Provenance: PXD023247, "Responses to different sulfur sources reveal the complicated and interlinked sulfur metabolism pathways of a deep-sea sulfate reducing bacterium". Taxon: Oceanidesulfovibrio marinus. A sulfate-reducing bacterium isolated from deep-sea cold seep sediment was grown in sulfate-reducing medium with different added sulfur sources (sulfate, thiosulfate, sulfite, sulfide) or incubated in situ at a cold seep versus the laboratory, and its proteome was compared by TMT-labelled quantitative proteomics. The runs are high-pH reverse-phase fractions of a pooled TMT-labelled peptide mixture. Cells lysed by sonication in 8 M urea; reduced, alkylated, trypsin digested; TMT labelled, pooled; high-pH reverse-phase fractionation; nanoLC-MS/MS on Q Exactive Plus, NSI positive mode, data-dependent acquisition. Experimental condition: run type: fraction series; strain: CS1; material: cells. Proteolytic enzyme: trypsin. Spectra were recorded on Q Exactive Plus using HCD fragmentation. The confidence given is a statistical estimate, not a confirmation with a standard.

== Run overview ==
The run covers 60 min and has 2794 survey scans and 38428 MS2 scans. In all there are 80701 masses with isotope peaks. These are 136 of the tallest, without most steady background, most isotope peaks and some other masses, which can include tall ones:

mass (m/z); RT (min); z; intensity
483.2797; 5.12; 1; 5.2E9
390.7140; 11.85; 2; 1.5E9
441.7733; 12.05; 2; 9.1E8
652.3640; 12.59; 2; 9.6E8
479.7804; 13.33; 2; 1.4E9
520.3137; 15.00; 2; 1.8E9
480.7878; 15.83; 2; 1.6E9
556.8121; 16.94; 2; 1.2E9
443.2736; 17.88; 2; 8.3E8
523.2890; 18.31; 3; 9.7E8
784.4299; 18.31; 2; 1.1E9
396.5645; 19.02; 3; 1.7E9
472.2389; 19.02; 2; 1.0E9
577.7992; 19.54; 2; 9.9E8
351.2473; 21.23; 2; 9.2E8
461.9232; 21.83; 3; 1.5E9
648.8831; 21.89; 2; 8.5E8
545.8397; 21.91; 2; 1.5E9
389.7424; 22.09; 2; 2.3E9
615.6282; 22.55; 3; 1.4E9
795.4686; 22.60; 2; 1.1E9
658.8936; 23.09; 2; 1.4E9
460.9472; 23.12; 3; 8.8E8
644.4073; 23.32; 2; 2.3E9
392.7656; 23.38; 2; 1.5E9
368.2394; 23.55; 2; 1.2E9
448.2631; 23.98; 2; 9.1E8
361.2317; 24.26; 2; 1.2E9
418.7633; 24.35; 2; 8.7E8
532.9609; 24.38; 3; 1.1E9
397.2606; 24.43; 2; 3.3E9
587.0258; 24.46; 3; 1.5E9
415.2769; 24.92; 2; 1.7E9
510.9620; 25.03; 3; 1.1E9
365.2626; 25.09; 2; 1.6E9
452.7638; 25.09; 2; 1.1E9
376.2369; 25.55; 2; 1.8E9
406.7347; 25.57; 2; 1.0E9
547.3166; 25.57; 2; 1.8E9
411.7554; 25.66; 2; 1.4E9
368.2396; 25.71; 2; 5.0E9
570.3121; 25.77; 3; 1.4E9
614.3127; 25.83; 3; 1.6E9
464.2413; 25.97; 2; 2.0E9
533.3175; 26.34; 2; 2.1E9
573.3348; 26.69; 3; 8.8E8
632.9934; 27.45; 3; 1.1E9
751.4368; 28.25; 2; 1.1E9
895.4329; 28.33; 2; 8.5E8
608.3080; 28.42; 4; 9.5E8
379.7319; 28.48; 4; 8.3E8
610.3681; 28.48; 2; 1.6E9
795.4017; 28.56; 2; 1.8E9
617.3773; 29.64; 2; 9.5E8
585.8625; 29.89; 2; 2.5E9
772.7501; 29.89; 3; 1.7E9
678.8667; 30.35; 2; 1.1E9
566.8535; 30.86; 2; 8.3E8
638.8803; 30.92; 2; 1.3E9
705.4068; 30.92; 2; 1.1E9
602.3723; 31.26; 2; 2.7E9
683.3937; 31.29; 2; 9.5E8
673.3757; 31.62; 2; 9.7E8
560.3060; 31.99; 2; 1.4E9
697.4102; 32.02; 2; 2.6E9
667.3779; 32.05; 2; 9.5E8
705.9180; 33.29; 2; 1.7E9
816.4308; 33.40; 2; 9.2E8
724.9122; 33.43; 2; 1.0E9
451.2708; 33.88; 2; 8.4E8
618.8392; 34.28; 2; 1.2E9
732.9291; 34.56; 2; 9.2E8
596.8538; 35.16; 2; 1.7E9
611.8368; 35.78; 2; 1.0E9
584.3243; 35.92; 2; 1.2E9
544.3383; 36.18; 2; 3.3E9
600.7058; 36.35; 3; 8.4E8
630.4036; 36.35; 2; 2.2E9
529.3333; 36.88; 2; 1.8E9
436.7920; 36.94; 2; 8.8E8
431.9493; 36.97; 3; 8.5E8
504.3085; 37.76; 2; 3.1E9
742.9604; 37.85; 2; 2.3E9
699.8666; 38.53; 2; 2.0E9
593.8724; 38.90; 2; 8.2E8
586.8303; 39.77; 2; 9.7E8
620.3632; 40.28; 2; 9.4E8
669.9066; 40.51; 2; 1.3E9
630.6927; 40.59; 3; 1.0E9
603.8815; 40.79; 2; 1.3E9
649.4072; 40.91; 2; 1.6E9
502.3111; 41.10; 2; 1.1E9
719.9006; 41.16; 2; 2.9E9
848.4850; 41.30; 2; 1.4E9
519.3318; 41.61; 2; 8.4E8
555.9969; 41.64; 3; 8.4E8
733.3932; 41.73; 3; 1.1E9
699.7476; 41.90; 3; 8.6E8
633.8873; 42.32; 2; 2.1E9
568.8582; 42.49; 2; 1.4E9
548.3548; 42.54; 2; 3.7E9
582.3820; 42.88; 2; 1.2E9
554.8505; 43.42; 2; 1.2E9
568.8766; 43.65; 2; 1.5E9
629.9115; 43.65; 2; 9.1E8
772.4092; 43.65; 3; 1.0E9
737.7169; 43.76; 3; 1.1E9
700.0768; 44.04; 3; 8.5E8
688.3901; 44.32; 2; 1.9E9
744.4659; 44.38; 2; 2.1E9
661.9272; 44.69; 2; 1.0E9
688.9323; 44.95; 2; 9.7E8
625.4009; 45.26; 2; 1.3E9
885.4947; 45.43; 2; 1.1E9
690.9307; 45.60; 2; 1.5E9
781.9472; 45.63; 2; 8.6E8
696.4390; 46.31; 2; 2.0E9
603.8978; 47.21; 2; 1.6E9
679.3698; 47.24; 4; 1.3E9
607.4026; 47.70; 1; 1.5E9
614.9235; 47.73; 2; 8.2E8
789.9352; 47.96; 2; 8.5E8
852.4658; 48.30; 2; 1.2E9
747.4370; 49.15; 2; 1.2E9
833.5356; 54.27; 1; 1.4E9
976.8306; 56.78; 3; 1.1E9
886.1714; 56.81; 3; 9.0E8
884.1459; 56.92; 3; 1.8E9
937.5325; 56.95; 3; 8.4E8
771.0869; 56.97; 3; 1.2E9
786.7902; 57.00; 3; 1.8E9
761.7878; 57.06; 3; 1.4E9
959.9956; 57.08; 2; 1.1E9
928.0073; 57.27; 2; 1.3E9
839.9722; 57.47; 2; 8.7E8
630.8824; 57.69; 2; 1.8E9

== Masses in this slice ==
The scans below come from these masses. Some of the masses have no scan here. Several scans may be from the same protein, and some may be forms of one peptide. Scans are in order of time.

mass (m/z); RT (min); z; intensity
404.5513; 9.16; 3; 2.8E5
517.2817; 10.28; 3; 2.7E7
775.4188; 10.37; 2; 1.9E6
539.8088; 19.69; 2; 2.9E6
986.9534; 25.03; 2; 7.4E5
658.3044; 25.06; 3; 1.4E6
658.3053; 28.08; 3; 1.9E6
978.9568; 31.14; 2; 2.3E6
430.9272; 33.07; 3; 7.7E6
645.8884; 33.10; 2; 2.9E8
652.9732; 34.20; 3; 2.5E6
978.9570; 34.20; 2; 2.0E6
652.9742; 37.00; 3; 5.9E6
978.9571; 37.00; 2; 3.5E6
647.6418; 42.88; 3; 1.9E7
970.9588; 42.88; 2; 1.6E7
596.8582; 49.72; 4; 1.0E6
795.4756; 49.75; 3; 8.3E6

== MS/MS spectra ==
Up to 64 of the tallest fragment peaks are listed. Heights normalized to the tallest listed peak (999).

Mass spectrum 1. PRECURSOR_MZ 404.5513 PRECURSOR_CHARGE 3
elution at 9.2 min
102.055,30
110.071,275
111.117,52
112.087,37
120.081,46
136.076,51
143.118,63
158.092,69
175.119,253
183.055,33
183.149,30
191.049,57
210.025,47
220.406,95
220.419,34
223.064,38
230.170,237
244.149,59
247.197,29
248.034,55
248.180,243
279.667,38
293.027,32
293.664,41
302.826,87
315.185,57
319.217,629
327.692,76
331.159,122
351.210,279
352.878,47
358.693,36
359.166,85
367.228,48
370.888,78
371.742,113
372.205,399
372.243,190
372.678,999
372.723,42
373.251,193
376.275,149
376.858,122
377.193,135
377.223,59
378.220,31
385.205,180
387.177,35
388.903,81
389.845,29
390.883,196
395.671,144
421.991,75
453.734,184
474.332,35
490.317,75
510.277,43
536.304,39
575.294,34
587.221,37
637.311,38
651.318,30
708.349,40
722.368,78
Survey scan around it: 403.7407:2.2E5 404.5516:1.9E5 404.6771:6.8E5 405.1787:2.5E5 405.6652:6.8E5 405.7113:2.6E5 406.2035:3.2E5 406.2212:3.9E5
Peak identities: nothing assigned
Proposed sequence: not identified

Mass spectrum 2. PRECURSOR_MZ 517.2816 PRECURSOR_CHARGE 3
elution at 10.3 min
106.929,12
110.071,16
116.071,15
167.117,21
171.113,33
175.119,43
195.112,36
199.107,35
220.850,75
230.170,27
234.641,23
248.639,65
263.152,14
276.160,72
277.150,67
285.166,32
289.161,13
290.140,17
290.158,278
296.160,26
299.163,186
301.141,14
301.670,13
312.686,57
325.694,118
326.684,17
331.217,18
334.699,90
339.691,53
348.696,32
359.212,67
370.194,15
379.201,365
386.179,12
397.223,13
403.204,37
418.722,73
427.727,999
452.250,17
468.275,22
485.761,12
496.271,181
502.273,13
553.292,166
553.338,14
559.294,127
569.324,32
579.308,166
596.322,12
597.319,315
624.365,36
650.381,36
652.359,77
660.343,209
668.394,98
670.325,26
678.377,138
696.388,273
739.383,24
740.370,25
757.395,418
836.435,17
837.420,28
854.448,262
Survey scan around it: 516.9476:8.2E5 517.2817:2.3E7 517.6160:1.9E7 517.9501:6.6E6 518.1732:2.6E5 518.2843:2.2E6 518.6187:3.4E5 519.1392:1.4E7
Peak identities:
110.07: H immonium
167.12: PP-CO internal
171.11: PT-CO internal
175.12: y1
195.11: PP internal
199.11: PT internal
230.17: whole tag
248.64: b2²⁺
289.16: y2
290.16: b3-H2O²⁺
296.16: PPT internal
299.16: b3²⁺
331.22: a1
339.69: b4-H2O²⁺
348.70: b4²⁺
359.21: b1
370.19: y7-H2O²⁺
379.20: y7²⁺
386.18: y3-NH3
397.22: b5²⁺
403.20: y3
418.72: y8-H2O²⁺
427.73: y8²⁺
452.25: PPTGV internal
468.28: a2
496.27: b2
502.27: y4
559.29: y5
569.32: a3
579.31: b3-H2O
597.32: b3
660.34: y6
668.39: a4
678.38: b4-H2O
696.39: b4
739.38: y7-H2O
740.37: y7-NH3
757.40: y7
836.44: y8-H2O
837.42: y8-NH3
854.45: y8
Proposed sequence: [+229.1629]-EHTVPPTGVNNR (confidence 99%)

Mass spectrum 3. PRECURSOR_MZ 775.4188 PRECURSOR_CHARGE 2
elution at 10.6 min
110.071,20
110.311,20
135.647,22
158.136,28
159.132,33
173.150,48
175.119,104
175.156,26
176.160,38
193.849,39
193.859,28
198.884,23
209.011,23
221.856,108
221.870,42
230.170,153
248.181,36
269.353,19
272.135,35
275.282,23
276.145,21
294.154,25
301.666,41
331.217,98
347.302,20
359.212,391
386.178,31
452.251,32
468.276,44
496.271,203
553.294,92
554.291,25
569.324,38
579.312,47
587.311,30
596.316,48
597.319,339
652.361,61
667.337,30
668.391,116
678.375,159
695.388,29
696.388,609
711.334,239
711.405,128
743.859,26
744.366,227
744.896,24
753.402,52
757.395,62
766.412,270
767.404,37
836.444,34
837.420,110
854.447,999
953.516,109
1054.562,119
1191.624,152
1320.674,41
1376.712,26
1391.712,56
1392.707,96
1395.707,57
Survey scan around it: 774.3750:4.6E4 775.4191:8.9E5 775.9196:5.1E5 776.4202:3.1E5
The same neutral mass as scan 2, at another charge and at about the same time. The peaks in common include scan 2's b1, b2, b3, b4, y1, y7 and y8.
Peak identities:
110.07: H immonium
175.12: y1
230.17: whole tag
272.14: y2-NH3
331.22: a1
359.21: b1
386.18: y3-NH3
452.25: PPTGV internal
468.28: a2
496.27: b2
569.32: a3
579.31: b3-H2O
587.31: y11-H2O²⁺
596.32: y11²⁺
597.32: b3
668.39: a4
678.38: b4-H2O
696.39: b4
757.40: y7
766.41: precursor-H2O²⁺
836.44: y8-H2O
837.42: y8-NH3
854.45: y8
953.52: y9
1054.56: y10
1191.62: y11
Proposed sequence: [+229.1629]-EHTVPPTGVNNR (confidence 99%)

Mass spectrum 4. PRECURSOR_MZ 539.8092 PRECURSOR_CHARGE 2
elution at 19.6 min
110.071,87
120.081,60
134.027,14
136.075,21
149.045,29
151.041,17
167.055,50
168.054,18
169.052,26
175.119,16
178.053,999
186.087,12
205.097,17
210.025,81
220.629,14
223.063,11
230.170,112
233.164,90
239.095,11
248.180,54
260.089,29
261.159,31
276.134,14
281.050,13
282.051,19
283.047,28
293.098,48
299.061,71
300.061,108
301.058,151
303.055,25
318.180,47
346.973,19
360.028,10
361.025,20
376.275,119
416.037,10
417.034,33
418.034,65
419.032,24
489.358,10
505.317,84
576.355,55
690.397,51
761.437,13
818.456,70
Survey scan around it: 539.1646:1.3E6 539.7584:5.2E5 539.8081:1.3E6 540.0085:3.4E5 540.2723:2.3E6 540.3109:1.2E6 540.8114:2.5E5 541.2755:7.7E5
Peak identities:
120.08: F immonium
230.17: whole tag
233.16: a2
261.16: b2
276.13: FGA internal
318.18: b3
376.28: y1
505.32: y2
576.36: y3
690.40: y4
761.44: y5
818.46: y6
Proposed sequence: IFGANAEK[+229.1629] (confidence 99%)

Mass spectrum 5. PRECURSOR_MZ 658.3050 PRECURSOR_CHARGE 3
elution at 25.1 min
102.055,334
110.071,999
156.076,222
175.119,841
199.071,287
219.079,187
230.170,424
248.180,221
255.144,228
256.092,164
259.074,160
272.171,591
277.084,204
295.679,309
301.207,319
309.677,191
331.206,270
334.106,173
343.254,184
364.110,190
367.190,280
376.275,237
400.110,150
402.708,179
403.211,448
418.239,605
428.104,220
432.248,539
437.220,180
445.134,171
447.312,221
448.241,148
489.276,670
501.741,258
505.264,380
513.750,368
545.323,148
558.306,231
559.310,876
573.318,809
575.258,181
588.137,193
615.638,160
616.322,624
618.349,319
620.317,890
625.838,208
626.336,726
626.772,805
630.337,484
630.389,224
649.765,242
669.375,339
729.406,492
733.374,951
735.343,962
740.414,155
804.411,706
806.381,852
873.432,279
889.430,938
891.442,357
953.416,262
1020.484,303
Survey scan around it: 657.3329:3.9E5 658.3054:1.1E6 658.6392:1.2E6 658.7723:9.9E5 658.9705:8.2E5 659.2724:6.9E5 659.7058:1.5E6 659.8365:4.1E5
Peak identities:
102.06: E immonium
175.12: y1
230.17: whole tag
301.21: b1
331.21: y3
334.11: M[+15.9949]AD internal
418.24: y4
448.24: b2
489.28: y5
505.26: b3
618.35: b4
620.32: y6
669.38: b5-CH4SO
733.37: b5
735.34: y7
740.41: b6-CH4SO
804.41: b6
806.38: y8
873.43: b7-H2O
891.44: b7
953.42: y9
1020.48: b8
Proposed sequence: [+229.1629]-AM[+15.9949]GLDASEM[+15.9949]ADMASGVR (confidence 99%)

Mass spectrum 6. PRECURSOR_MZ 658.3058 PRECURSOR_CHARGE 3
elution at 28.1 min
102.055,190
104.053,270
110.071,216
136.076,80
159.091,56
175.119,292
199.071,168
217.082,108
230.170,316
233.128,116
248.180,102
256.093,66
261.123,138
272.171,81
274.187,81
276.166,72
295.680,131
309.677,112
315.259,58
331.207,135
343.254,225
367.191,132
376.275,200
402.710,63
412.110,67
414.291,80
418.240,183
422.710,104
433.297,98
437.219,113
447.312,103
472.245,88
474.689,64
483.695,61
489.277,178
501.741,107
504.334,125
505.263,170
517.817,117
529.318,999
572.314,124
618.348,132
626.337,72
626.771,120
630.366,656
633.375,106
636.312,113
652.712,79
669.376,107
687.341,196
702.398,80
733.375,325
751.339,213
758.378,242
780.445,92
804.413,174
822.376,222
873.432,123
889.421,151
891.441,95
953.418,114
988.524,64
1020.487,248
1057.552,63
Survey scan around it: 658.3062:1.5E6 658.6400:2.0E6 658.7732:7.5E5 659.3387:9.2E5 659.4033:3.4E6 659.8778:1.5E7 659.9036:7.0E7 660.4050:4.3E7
Same precursor as scan 5, but 3 min later. A modification may sit on another residue here, which would move the fragments between the two sites. The peaks in common include scan 5's b6, b7, b8, y1, y3, y4, y5 and y9.
Peak identities:
102.06: E immonium
104.05: M immonium
175.12: y1
230.17: whole tag
274.19: y2
331.21: y3
418.24: y4
489.28: y5
505.26: b3
572.31: y6-CH4SO
618.35: b4
636.31: y6
669.38: b5-CH4SO
687.34: y7-CH4SO
733.38: b5
751.34: y7
758.38: y8-CH4SO
804.41: b6
822.38: y8
873.43: b7-H2O
889.42: y9-CH4SO
891.44: b7
953.42: y9
1020.49: b8
Proposed sequence: [+229.1629]-AM[+15.9949]GLDASEMADM[+15.9949]ASGVR (confidence 99%)

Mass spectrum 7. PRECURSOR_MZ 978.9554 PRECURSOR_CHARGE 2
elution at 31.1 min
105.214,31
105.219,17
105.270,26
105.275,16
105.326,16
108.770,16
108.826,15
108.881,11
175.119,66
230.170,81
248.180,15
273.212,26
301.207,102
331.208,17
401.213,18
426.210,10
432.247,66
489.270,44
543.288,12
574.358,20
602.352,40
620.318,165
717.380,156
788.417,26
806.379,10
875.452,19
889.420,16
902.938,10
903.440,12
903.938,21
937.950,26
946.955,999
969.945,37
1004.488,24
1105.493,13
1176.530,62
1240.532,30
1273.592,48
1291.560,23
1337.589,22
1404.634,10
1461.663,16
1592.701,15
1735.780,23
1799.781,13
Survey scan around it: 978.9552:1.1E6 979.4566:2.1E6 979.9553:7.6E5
Against scan 5, this peptide measures about 16.00 Da lighter. The peaks in common include scan 5's b1, y1, y3, y6 and y8. Shifted by that mass: scan 5's b2 to 432.25, b3 to 489.27, b4 to 602.35, b5 to 717.38, b6 to 788.42.
Peak identities:
175.12: y1
230.17: whole tag
273.21: a1
301.21: b1
331.21: y3
401.21: y4-NH3
432.25: b2
489.27: b3
574.36: a4
602.35: b4
620.32: y6
717.38: b5
788.42: b6
806.38: y8
875.45: b7
889.42: y9-CH4SO
946.96: precursor-CH4SO²⁺
969.95: precursor-H2O²⁺
1004.49: b8
1105.49: y11-CH4SO
1176.53: y12-CH4SO
1240.53: y12
1273.59: b11-CH4SO
1291.56: y13-CH4SO
1337.59: b11
1404.63: y14-CH4SO
1461.66: y15-CH4SO
1592.70: y16-CH4SO
Proposed sequence: [+229.1629]-AMGLDASEM[+15.9949]ADMASGVR (confidence 99%)

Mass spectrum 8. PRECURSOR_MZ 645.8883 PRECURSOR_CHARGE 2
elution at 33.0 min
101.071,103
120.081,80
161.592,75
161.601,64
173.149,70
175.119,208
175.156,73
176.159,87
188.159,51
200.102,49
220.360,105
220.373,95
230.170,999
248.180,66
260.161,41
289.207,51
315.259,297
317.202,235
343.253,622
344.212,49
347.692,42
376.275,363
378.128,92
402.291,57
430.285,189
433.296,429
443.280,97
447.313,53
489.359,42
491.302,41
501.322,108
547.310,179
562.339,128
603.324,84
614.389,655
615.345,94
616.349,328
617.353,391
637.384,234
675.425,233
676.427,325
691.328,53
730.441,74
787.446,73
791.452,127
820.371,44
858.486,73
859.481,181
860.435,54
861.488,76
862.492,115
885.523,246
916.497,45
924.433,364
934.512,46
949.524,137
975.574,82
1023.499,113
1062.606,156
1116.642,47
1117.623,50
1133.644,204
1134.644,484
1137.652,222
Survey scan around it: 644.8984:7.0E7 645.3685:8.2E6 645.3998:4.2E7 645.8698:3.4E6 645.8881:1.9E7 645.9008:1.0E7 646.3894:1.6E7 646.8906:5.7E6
Peak identities:
230.17: whole tag
289.21: a1
317.20: b1
376.28: y1
402.29: a2
430.29: b2
433.30: y2
501.32: b3
562.34: y3
616.35: b4
675.43: y4
861.49: y6
Proposed sequence: [+229.1629]-SLADLEGK[+229.1629] (confidence 99%)

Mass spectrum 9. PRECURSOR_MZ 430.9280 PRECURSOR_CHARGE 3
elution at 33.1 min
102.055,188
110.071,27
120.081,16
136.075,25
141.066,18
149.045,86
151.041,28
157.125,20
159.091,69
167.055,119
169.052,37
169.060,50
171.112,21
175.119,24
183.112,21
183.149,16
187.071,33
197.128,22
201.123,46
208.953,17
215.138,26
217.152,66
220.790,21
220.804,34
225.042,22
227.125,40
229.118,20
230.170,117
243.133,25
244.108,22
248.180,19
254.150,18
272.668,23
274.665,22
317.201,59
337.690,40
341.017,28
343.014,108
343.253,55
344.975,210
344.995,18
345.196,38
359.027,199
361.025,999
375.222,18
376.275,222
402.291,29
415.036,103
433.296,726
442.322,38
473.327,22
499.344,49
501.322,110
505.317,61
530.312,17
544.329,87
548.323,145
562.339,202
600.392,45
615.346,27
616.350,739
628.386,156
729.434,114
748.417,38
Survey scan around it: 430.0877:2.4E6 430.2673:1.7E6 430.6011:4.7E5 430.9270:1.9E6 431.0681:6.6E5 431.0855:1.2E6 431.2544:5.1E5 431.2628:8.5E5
Same neutral mass as scan 8, at another charge and at about the same time. Recurring here: scan 8's b1, b3, b4, y1, y2 and y3.
Peak identities:
102.06: E immonium
217.15: y2²⁺
230.17: whole tag
272.67: y3-H2O²⁺
317.20: b1
376.28: y1
402.29: a2
433.30: y2
473.33: a3
501.32: b3
544.33: y3-H2O
562.34: y3
616.35: b4
729.43: b5
Proposed sequence: [+229.1629]-SLADLEGK[+229.1629] (confidence 98%)

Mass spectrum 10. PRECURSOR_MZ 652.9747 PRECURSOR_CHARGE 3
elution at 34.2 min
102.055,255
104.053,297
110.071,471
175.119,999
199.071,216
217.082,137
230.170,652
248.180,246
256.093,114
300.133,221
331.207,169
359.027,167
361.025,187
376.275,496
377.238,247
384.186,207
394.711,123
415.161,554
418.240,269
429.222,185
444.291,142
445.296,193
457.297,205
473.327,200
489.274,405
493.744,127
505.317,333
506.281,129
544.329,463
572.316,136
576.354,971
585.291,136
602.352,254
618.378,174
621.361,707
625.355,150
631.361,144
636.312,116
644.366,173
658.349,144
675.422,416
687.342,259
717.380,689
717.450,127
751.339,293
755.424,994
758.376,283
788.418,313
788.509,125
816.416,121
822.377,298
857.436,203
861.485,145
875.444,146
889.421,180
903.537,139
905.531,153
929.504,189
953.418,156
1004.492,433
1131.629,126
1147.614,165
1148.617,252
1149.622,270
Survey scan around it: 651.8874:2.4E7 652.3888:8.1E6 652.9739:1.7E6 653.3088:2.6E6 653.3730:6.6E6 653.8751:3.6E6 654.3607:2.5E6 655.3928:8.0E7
The same neutral mass as scan 7, in a different charge state, but 3 min later. A modification may sit on another residue here, which would move the fragments between the two sites. The peaks in common include that scan's b4, b5, b6, b7, b8, y1 and y3.
Peak identities:
102.06: E immonium
104.05: M immonium
175.12: y1
230.17: whole tag
331.21: y3
418.24: y4
572.32: y6-CH4SO
602.35: b4
636.31: y6
687.34: y7-CH4SO
717.38: b5
751.34: y7
758.38: y8-CH4SO
788.42: b6
822.38: y8
857.44: b7-H2O
875.44: b7
889.42: y9-CH4SO
953.42: y9
1004.49: b8
Proposed sequence: [+229.1629]-AMGLDASEMADM[+15.9949]ASGVR (confidence 99%)

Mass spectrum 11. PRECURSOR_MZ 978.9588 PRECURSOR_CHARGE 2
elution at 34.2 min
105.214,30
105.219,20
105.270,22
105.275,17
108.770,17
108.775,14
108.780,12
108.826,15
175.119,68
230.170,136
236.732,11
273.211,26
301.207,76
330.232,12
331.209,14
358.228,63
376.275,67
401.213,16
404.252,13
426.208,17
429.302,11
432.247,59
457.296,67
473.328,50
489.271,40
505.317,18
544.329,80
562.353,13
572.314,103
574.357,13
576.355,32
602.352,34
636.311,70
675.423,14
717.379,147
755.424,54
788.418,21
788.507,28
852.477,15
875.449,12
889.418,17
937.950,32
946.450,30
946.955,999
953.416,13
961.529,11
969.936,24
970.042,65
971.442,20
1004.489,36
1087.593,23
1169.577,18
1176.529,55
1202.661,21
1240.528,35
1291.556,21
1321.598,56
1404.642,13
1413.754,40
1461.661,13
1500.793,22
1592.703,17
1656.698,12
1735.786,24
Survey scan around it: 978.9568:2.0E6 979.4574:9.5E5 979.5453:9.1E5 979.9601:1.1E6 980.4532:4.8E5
The same neutral mass as scan 10, in a different charge state and at about the same time. Recurring here: scan 10's b5, b6, b7, b8, y1, y3, y6 and y9.
Peak identities:
175.12: y1
230.17: whole tag
273.21: a1
301.21: b1
331.21: y3
401.21: y4-NH3
404.25: a2
432.25: b2
489.27: b3
572.31: y6-CH4SO
574.36: a4
602.35: b4
636.31: y6
717.38: b5
788.42: b6
875.45: b7
889.42: y9-CH4SO
946.96: precursor-CH4SO²⁺
953.42: y9
1004.49: b8
1176.53: y12-CH4SO
1240.53: y12
1291.56: y13-CH4SO
1321.60: b11
1404.64: y14-CH4SO
1461.66: y15-CH4SO
1592.70: y16-CH4SO
1656.70: y16
Proposed sequence: [+229.1629]-AMGLDASEMADM[+15.9949]ASGVR (confidence 99%)

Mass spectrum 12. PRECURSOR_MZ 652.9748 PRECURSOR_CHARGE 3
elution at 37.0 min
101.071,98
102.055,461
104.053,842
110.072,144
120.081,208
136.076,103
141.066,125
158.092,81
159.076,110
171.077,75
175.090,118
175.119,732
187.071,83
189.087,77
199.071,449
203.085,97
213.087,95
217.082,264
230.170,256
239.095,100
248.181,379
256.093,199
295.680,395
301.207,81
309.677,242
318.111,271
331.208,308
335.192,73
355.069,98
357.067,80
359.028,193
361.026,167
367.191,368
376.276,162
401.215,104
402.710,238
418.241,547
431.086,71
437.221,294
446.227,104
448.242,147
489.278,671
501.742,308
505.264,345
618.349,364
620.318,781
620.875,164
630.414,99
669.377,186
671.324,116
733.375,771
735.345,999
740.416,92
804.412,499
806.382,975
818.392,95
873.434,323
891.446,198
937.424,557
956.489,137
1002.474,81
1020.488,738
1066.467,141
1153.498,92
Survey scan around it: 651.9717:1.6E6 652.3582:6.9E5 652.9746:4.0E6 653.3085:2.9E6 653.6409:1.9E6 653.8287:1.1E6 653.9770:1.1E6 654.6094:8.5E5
Same precursor as scan 10, but 3 min later. A modification may sit on another residue here, which would move the fragments between the two sites. Shared peaks include that scan's y1, y3 and y4.
Peak identities:
102.06: E immonium
104.05: M immonium
141.07: AS-H2O internal
158.09: y1-NH3
159.08: AS internal
175.09: MA-CO internal
175.12: y1
187.07: DA internal
189.09: SE-CO internal
199.07: SE-H2O internal
203.09: MA internal
217.08: SE internal
230.17: whole tag
301.21: b1
318.11: MAD internal
331.21: y3
401.22: y4-NH3
418.24: y4
448.24: b2
489.28: y5
505.26: b3
618.35: b4
620.32: y6
669.38: b5-CH4SO
733.38: b5
735.35: y7
740.42: b6-CH4SO
804.41: b6
806.38: y8
873.43: b7-H2O
891.45: b7
937.42: y9
956.49: b8-CH4SO
1002.47: b8-H2O
1020.49: b8
1066.47: y10
1153.50: y11
Proposed sequence: [+229.1629]-AM[+15.9949]GLDASEMADMASGVR (confidence 99%)

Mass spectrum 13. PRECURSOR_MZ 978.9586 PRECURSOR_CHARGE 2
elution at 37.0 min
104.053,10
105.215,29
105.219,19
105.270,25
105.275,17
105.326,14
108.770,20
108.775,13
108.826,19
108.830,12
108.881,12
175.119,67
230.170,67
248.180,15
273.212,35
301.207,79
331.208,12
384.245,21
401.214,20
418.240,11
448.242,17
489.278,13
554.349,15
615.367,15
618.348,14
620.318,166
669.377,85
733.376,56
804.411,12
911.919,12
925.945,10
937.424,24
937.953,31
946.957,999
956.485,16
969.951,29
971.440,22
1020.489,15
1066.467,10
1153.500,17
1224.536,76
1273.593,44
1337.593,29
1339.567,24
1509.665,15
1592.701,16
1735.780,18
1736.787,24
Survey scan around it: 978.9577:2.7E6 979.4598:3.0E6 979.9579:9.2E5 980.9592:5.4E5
Same neutral mass as scan 12, at another charge and at about the same time. Shared peaks include scan 12's y1, y3, y4, y5, y6, y9, y10 and y11.
Peak identities:
104.05: M immonium
175.12: y1
230.17: whole tag
273.21: a1
301.21: b1
331.21: y3
384.25: b2-CH4SO
401.21: y4-NH3
418.24: y4
448.24: b2
489.28: y5
554.35: b4-CH4SO
618.35: b4
620.32: y6
669.38: b5-CH4SO
733.38: b5
804.41: b6
937.42: y9
946.96: precursor-CH4SO²⁺
956.49: b8-CH4SO
969.95: precursor-H2O²⁺
1020.49: b8
1066.47: y10
1153.50: y11
1224.54: y12
1273.59: b11-CH4SO
1337.59: b11
1339.57: y13
1509.67: y15
1592.70: y16-CH4SO
Proposed sequence: [+229.1629]-AM[+15.9949]GLDASEMADMASGVR (confidence 99%)

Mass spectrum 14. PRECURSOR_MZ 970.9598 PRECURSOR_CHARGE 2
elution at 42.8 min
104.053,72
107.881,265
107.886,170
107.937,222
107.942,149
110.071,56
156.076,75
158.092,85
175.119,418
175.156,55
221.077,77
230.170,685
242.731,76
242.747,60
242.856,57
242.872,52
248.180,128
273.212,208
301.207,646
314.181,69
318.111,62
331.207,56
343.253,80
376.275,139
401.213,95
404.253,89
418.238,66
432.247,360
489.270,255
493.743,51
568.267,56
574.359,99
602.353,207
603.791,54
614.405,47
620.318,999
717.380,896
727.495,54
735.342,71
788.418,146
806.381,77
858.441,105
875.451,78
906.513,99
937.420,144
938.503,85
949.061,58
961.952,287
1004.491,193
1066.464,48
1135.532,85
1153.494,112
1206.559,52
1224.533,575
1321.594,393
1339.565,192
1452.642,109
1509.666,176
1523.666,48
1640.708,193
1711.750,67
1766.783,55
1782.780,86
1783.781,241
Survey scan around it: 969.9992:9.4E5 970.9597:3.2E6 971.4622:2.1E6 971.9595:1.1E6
Compared with scan 7, this peptide measures about 15.99 Da lighter. Shared peaks include that scan's b5, b6, b7, b8, y1, y3, y6 and y8. Shifted by that mass: scan 7's b11 to 1321.59, y12 to 1224.53.
Peak identities:
104.05: M immonium
158.09: y1-NH3
175.12: y1
230.17: whole tag
273.21: a1
301.21: b1
314.18: y3-NH3
318.11: MAD internal
331.21: y3
401.21: y4-NH3
404.25: a2
418.24: y4
432.25: b2
489.27: b3
574.36: a4
602.35: b4
620.32: y6
717.38: b5
735.34: y7
788.42: b6
806.38: y8
875.45: b7
937.42: y9
961.95: precursor-H2O²⁺
1004.49: b8
1066.46: y10
1135.53: b9
1153.49: y11
1206.56: b10
1224.53: y12
1321.59: b11
1339.57: y13
1452.64: b12
1509.67: y15
1523.67: b13
1640.71: y16
1766.78: b16
Proposed sequence: [+229.1629]-AMGLDASEMADMASGVR (confidence 99%)

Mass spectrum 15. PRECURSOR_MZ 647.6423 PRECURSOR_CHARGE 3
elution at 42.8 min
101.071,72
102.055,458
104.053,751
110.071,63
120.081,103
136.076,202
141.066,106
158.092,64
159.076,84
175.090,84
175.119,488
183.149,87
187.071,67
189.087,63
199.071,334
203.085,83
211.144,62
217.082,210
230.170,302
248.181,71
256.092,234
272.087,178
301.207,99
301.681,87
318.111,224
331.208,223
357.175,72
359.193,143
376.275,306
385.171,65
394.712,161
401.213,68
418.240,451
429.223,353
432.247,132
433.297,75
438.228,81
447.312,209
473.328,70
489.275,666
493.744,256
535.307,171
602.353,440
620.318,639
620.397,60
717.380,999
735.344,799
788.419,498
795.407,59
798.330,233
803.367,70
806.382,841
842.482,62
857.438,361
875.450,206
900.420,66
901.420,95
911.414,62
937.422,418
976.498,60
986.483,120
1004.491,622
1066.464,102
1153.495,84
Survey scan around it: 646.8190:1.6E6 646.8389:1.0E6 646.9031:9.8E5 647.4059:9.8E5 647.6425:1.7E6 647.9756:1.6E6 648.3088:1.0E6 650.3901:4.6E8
The same neutral mass as scan 14, at another charge and at about the same time. Shared peaks include that scan's y3, y4, y6, y7, y8, y9, y10 and y11.
Peak identities:
102.06: E immonium
104.05: M immonium
141.07: AS-H2O internal
158.09: y1-NH3
159.08: AS internal
175.09: MA-CO internal
175.12: y1
187.07: DA internal
189.09: SE-CO internal
199.07: SE-H2O internal
203.09: MA internal
217.08: SE internal
230.17: whole tag
301.21: b1
318.11: MAD internal
331.21: y3
357.18: GLDA internal
401.21: y4-NH3
418.24: y4
432.25: b2
602.35: b4
620.32: y6
717.38: b5
735.34: y7
788.42: b6
806.38: y8
857.44: b7-H2O
875.45: b7
937.42: y9
976.50: a8
986.48: b8-H2O
1004.49: b8
1066.46: y10
1153.50: y11
Proposed sequence: [+229.1629]-AMGLDASEMADMASGVR (confidence 99%)

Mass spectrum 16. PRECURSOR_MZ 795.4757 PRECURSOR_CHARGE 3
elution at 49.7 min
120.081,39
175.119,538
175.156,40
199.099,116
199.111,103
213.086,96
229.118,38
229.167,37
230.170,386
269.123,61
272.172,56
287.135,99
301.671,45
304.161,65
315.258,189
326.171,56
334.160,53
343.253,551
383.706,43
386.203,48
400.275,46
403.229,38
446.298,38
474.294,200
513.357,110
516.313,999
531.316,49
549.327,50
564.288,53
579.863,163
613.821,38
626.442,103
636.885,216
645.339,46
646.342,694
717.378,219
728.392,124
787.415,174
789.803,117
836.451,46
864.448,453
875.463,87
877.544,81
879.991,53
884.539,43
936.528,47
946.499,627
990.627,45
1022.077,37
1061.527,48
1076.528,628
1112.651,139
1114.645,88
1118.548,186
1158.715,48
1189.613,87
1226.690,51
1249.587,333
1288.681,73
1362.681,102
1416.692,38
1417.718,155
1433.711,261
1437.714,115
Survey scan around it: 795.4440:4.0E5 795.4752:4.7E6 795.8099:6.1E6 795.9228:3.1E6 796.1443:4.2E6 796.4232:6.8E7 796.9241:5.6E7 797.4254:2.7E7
Peak identities:
120.08: F immonium
175.12: y1
230.17: whole tag
272.17: y2
315.26: a1
343.25: b1
400.28: b2
513.36: b3
579.86: y8²⁺
626.44: b4
636.89: y9²⁺
789.80: precursor-NH3³⁺
877.54: y5
879.99: y15²⁺
884.54: b8
936.53: y16²⁺
990.63: y6
1112.65: b10
1158.72: y8
1226.69: b11
Proposed sequence: [+229.1629]-IGIIGGSGLDNPAIFTK[+229.1629]PR (confidence 99%)
Looks chimeric with: [+229.1629]-LMGDAFPDLVER (2+), giving y2 304.16, y3 403.23, b2 474.29, y4 516.31, b3 531.32, b4 646.34, b5 717.38, y6 728.39, b6 864.45, y7 875.46, y8 946.50, y9 1061.53, b8 1076.53, y10 1118.55, b9 1189.61, y11 1249.59, b10 1288.68, b11 1417.72

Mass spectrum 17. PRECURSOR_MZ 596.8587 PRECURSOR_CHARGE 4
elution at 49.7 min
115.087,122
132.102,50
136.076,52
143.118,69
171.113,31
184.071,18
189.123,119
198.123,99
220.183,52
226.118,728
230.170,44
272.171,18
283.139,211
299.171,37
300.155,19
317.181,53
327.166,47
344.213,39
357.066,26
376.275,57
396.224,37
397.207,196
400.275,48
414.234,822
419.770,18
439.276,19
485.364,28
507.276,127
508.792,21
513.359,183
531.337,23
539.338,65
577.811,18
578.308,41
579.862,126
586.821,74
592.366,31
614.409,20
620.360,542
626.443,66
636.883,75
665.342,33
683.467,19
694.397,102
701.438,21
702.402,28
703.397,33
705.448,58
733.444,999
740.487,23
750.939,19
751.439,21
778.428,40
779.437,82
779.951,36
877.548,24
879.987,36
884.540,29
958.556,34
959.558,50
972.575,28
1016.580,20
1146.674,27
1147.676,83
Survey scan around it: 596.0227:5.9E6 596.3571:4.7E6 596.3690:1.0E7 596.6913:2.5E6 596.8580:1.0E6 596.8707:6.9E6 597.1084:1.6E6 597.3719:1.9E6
Same neutral mass as scan 16, in a different charge state and at about the same time. Shared peaks include scan 16's b3, b4, b8, y2, y5, y8²⁺, y9²⁺ and y15²⁺.
Peak identities:
230.17: whole tag
272.17: y2
400.28: b2
439.28: y5²⁺
485.36: a3
513.36: b3
531.34: y7²⁺
579.86: y8²⁺
626.44: b4
636.88: y9²⁺
683.47: b5
694.40: y10²⁺
740.49: b6
750.94: y11²⁺
751.44: y11²⁺ isotope
877.55: y5
879.99: y15²⁺
884.54: b8
Proposed sequence: [+229.1629]-IGIIGGSGLDNPAIFTK[+229.1629]PR (confidence 99%)

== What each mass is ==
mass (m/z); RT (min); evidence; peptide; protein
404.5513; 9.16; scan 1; unassigned; -
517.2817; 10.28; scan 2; [+229.1629]-EHTVPPTGVNNR; Purine nucleoside phosphorylase (A0ABX6NBT3)
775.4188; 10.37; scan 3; [+229.1629]-EHTVPPTGVNNR; Purine nucleoside phosphorylase (A0ABX6NBT3)
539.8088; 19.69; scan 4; IFGANAEK[+229.1629]; Purine nucleoside phosphorylase (A0ABX6NBT3)
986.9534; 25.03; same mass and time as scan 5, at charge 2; [+229.1629]-AM[+15.9949]GLDASEM[+15.9949]ADMASGVR; Aliphatic sulfonate ABC transporter substrate-binding protein (A0ABX6NAG7)
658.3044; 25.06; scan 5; [+229.1629]-AM[+15.9949]GLDASEM[+15.9949]ADMASGVR; Aliphatic sulfonate ABC transporter substrate-binding protein (A0ABX6NAG7)
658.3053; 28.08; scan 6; [+229.1629]-AM[+15.9949]GLDASEMADM[+15.9949]ASGVR; Aliphatic sulfonate ABC transporter substrate-binding protein (A0ABX6NAG7)
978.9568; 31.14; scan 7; [+229.1629]-AMGLDASEM[+15.9949]ADMASGVR; Aliphatic sulfonate ABC transporter substrate-binding protein (A0ABX6NAG7)
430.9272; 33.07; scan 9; [+229.1629]-SLADLEGK[+229.1629]; Aliphatic sulfonate ABC transporter substrate-binding protein (A0ABX6NAG7)
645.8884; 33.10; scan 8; [+229.1629]-SLADLEGK[+229.1629]; Aliphatic sulfonate ABC transporter substrate-binding protein (A0ABX6NAG7)
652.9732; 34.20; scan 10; [+229.1629]-AMGLDASEMADM[+15.9949]ASGVR; Aliphatic sulfonate ABC transporter substrate-binding protein (A0ABX6NAG7)
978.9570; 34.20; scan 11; [+229.1629]-AMGLDASEMADM[+15.9949]ASGVR; Aliphatic sulfonate ABC transporter substrate-binding protein (A0ABX6NAG7)
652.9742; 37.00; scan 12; [+229.1629]-AM[+15.9949]GLDASEMADMASGVR; Aliphatic sulfonate ABC transporter substrate-binding protein (A0ABX6NAG7)
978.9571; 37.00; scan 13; [+229.1629]-AM[+15.9949]GLDASEMADMASGVR; Aliphatic sulfonate ABC transporter substrate-binding protein (A0ABX6NAG7)
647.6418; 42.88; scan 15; [+229.1629]-AMGLDASEMADMASGVR; Aliphatic sulfonate ABC transporter substrate-binding protein (A0ABX6NAG7)
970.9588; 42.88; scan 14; [+229.1629]-AMGLDASEMADMASGVR; Aliphatic sulfonate ABC transporter substrate-binding protein (A0ABX6NAG7)
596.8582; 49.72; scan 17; [+229.1629]-IGIIGGSGLDNPAIFTK[+229.1629]PR; Purine nucleoside phosphorylase (A0ABX6NBT3)
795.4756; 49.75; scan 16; [+229.1629]-IGIIGGSGLDNPAIFTK[+229.1629]PR; Purine nucleoside phosphorylase (A0ABX6NBT3)

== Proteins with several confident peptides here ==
- Scans 2, 3, 4, 16 and 17: 3 peptides of Purine nucleoside phosphorylase (E8L03_03545, A0ABX6NBT3). These scans cover residues 4-22, 56-67 and 229-236 of its 248 residues.
- Scans 5, 6, 7, 8, 9, 10, 11, 12, 13, 14 and 15: 2 peptides of Aliphatic sulfonate ABC transporter substrate-binding protein (E8L03_00975, A0ABX6NAG7). These scans cover residues 125-132 and 257-273 of its 329 residues.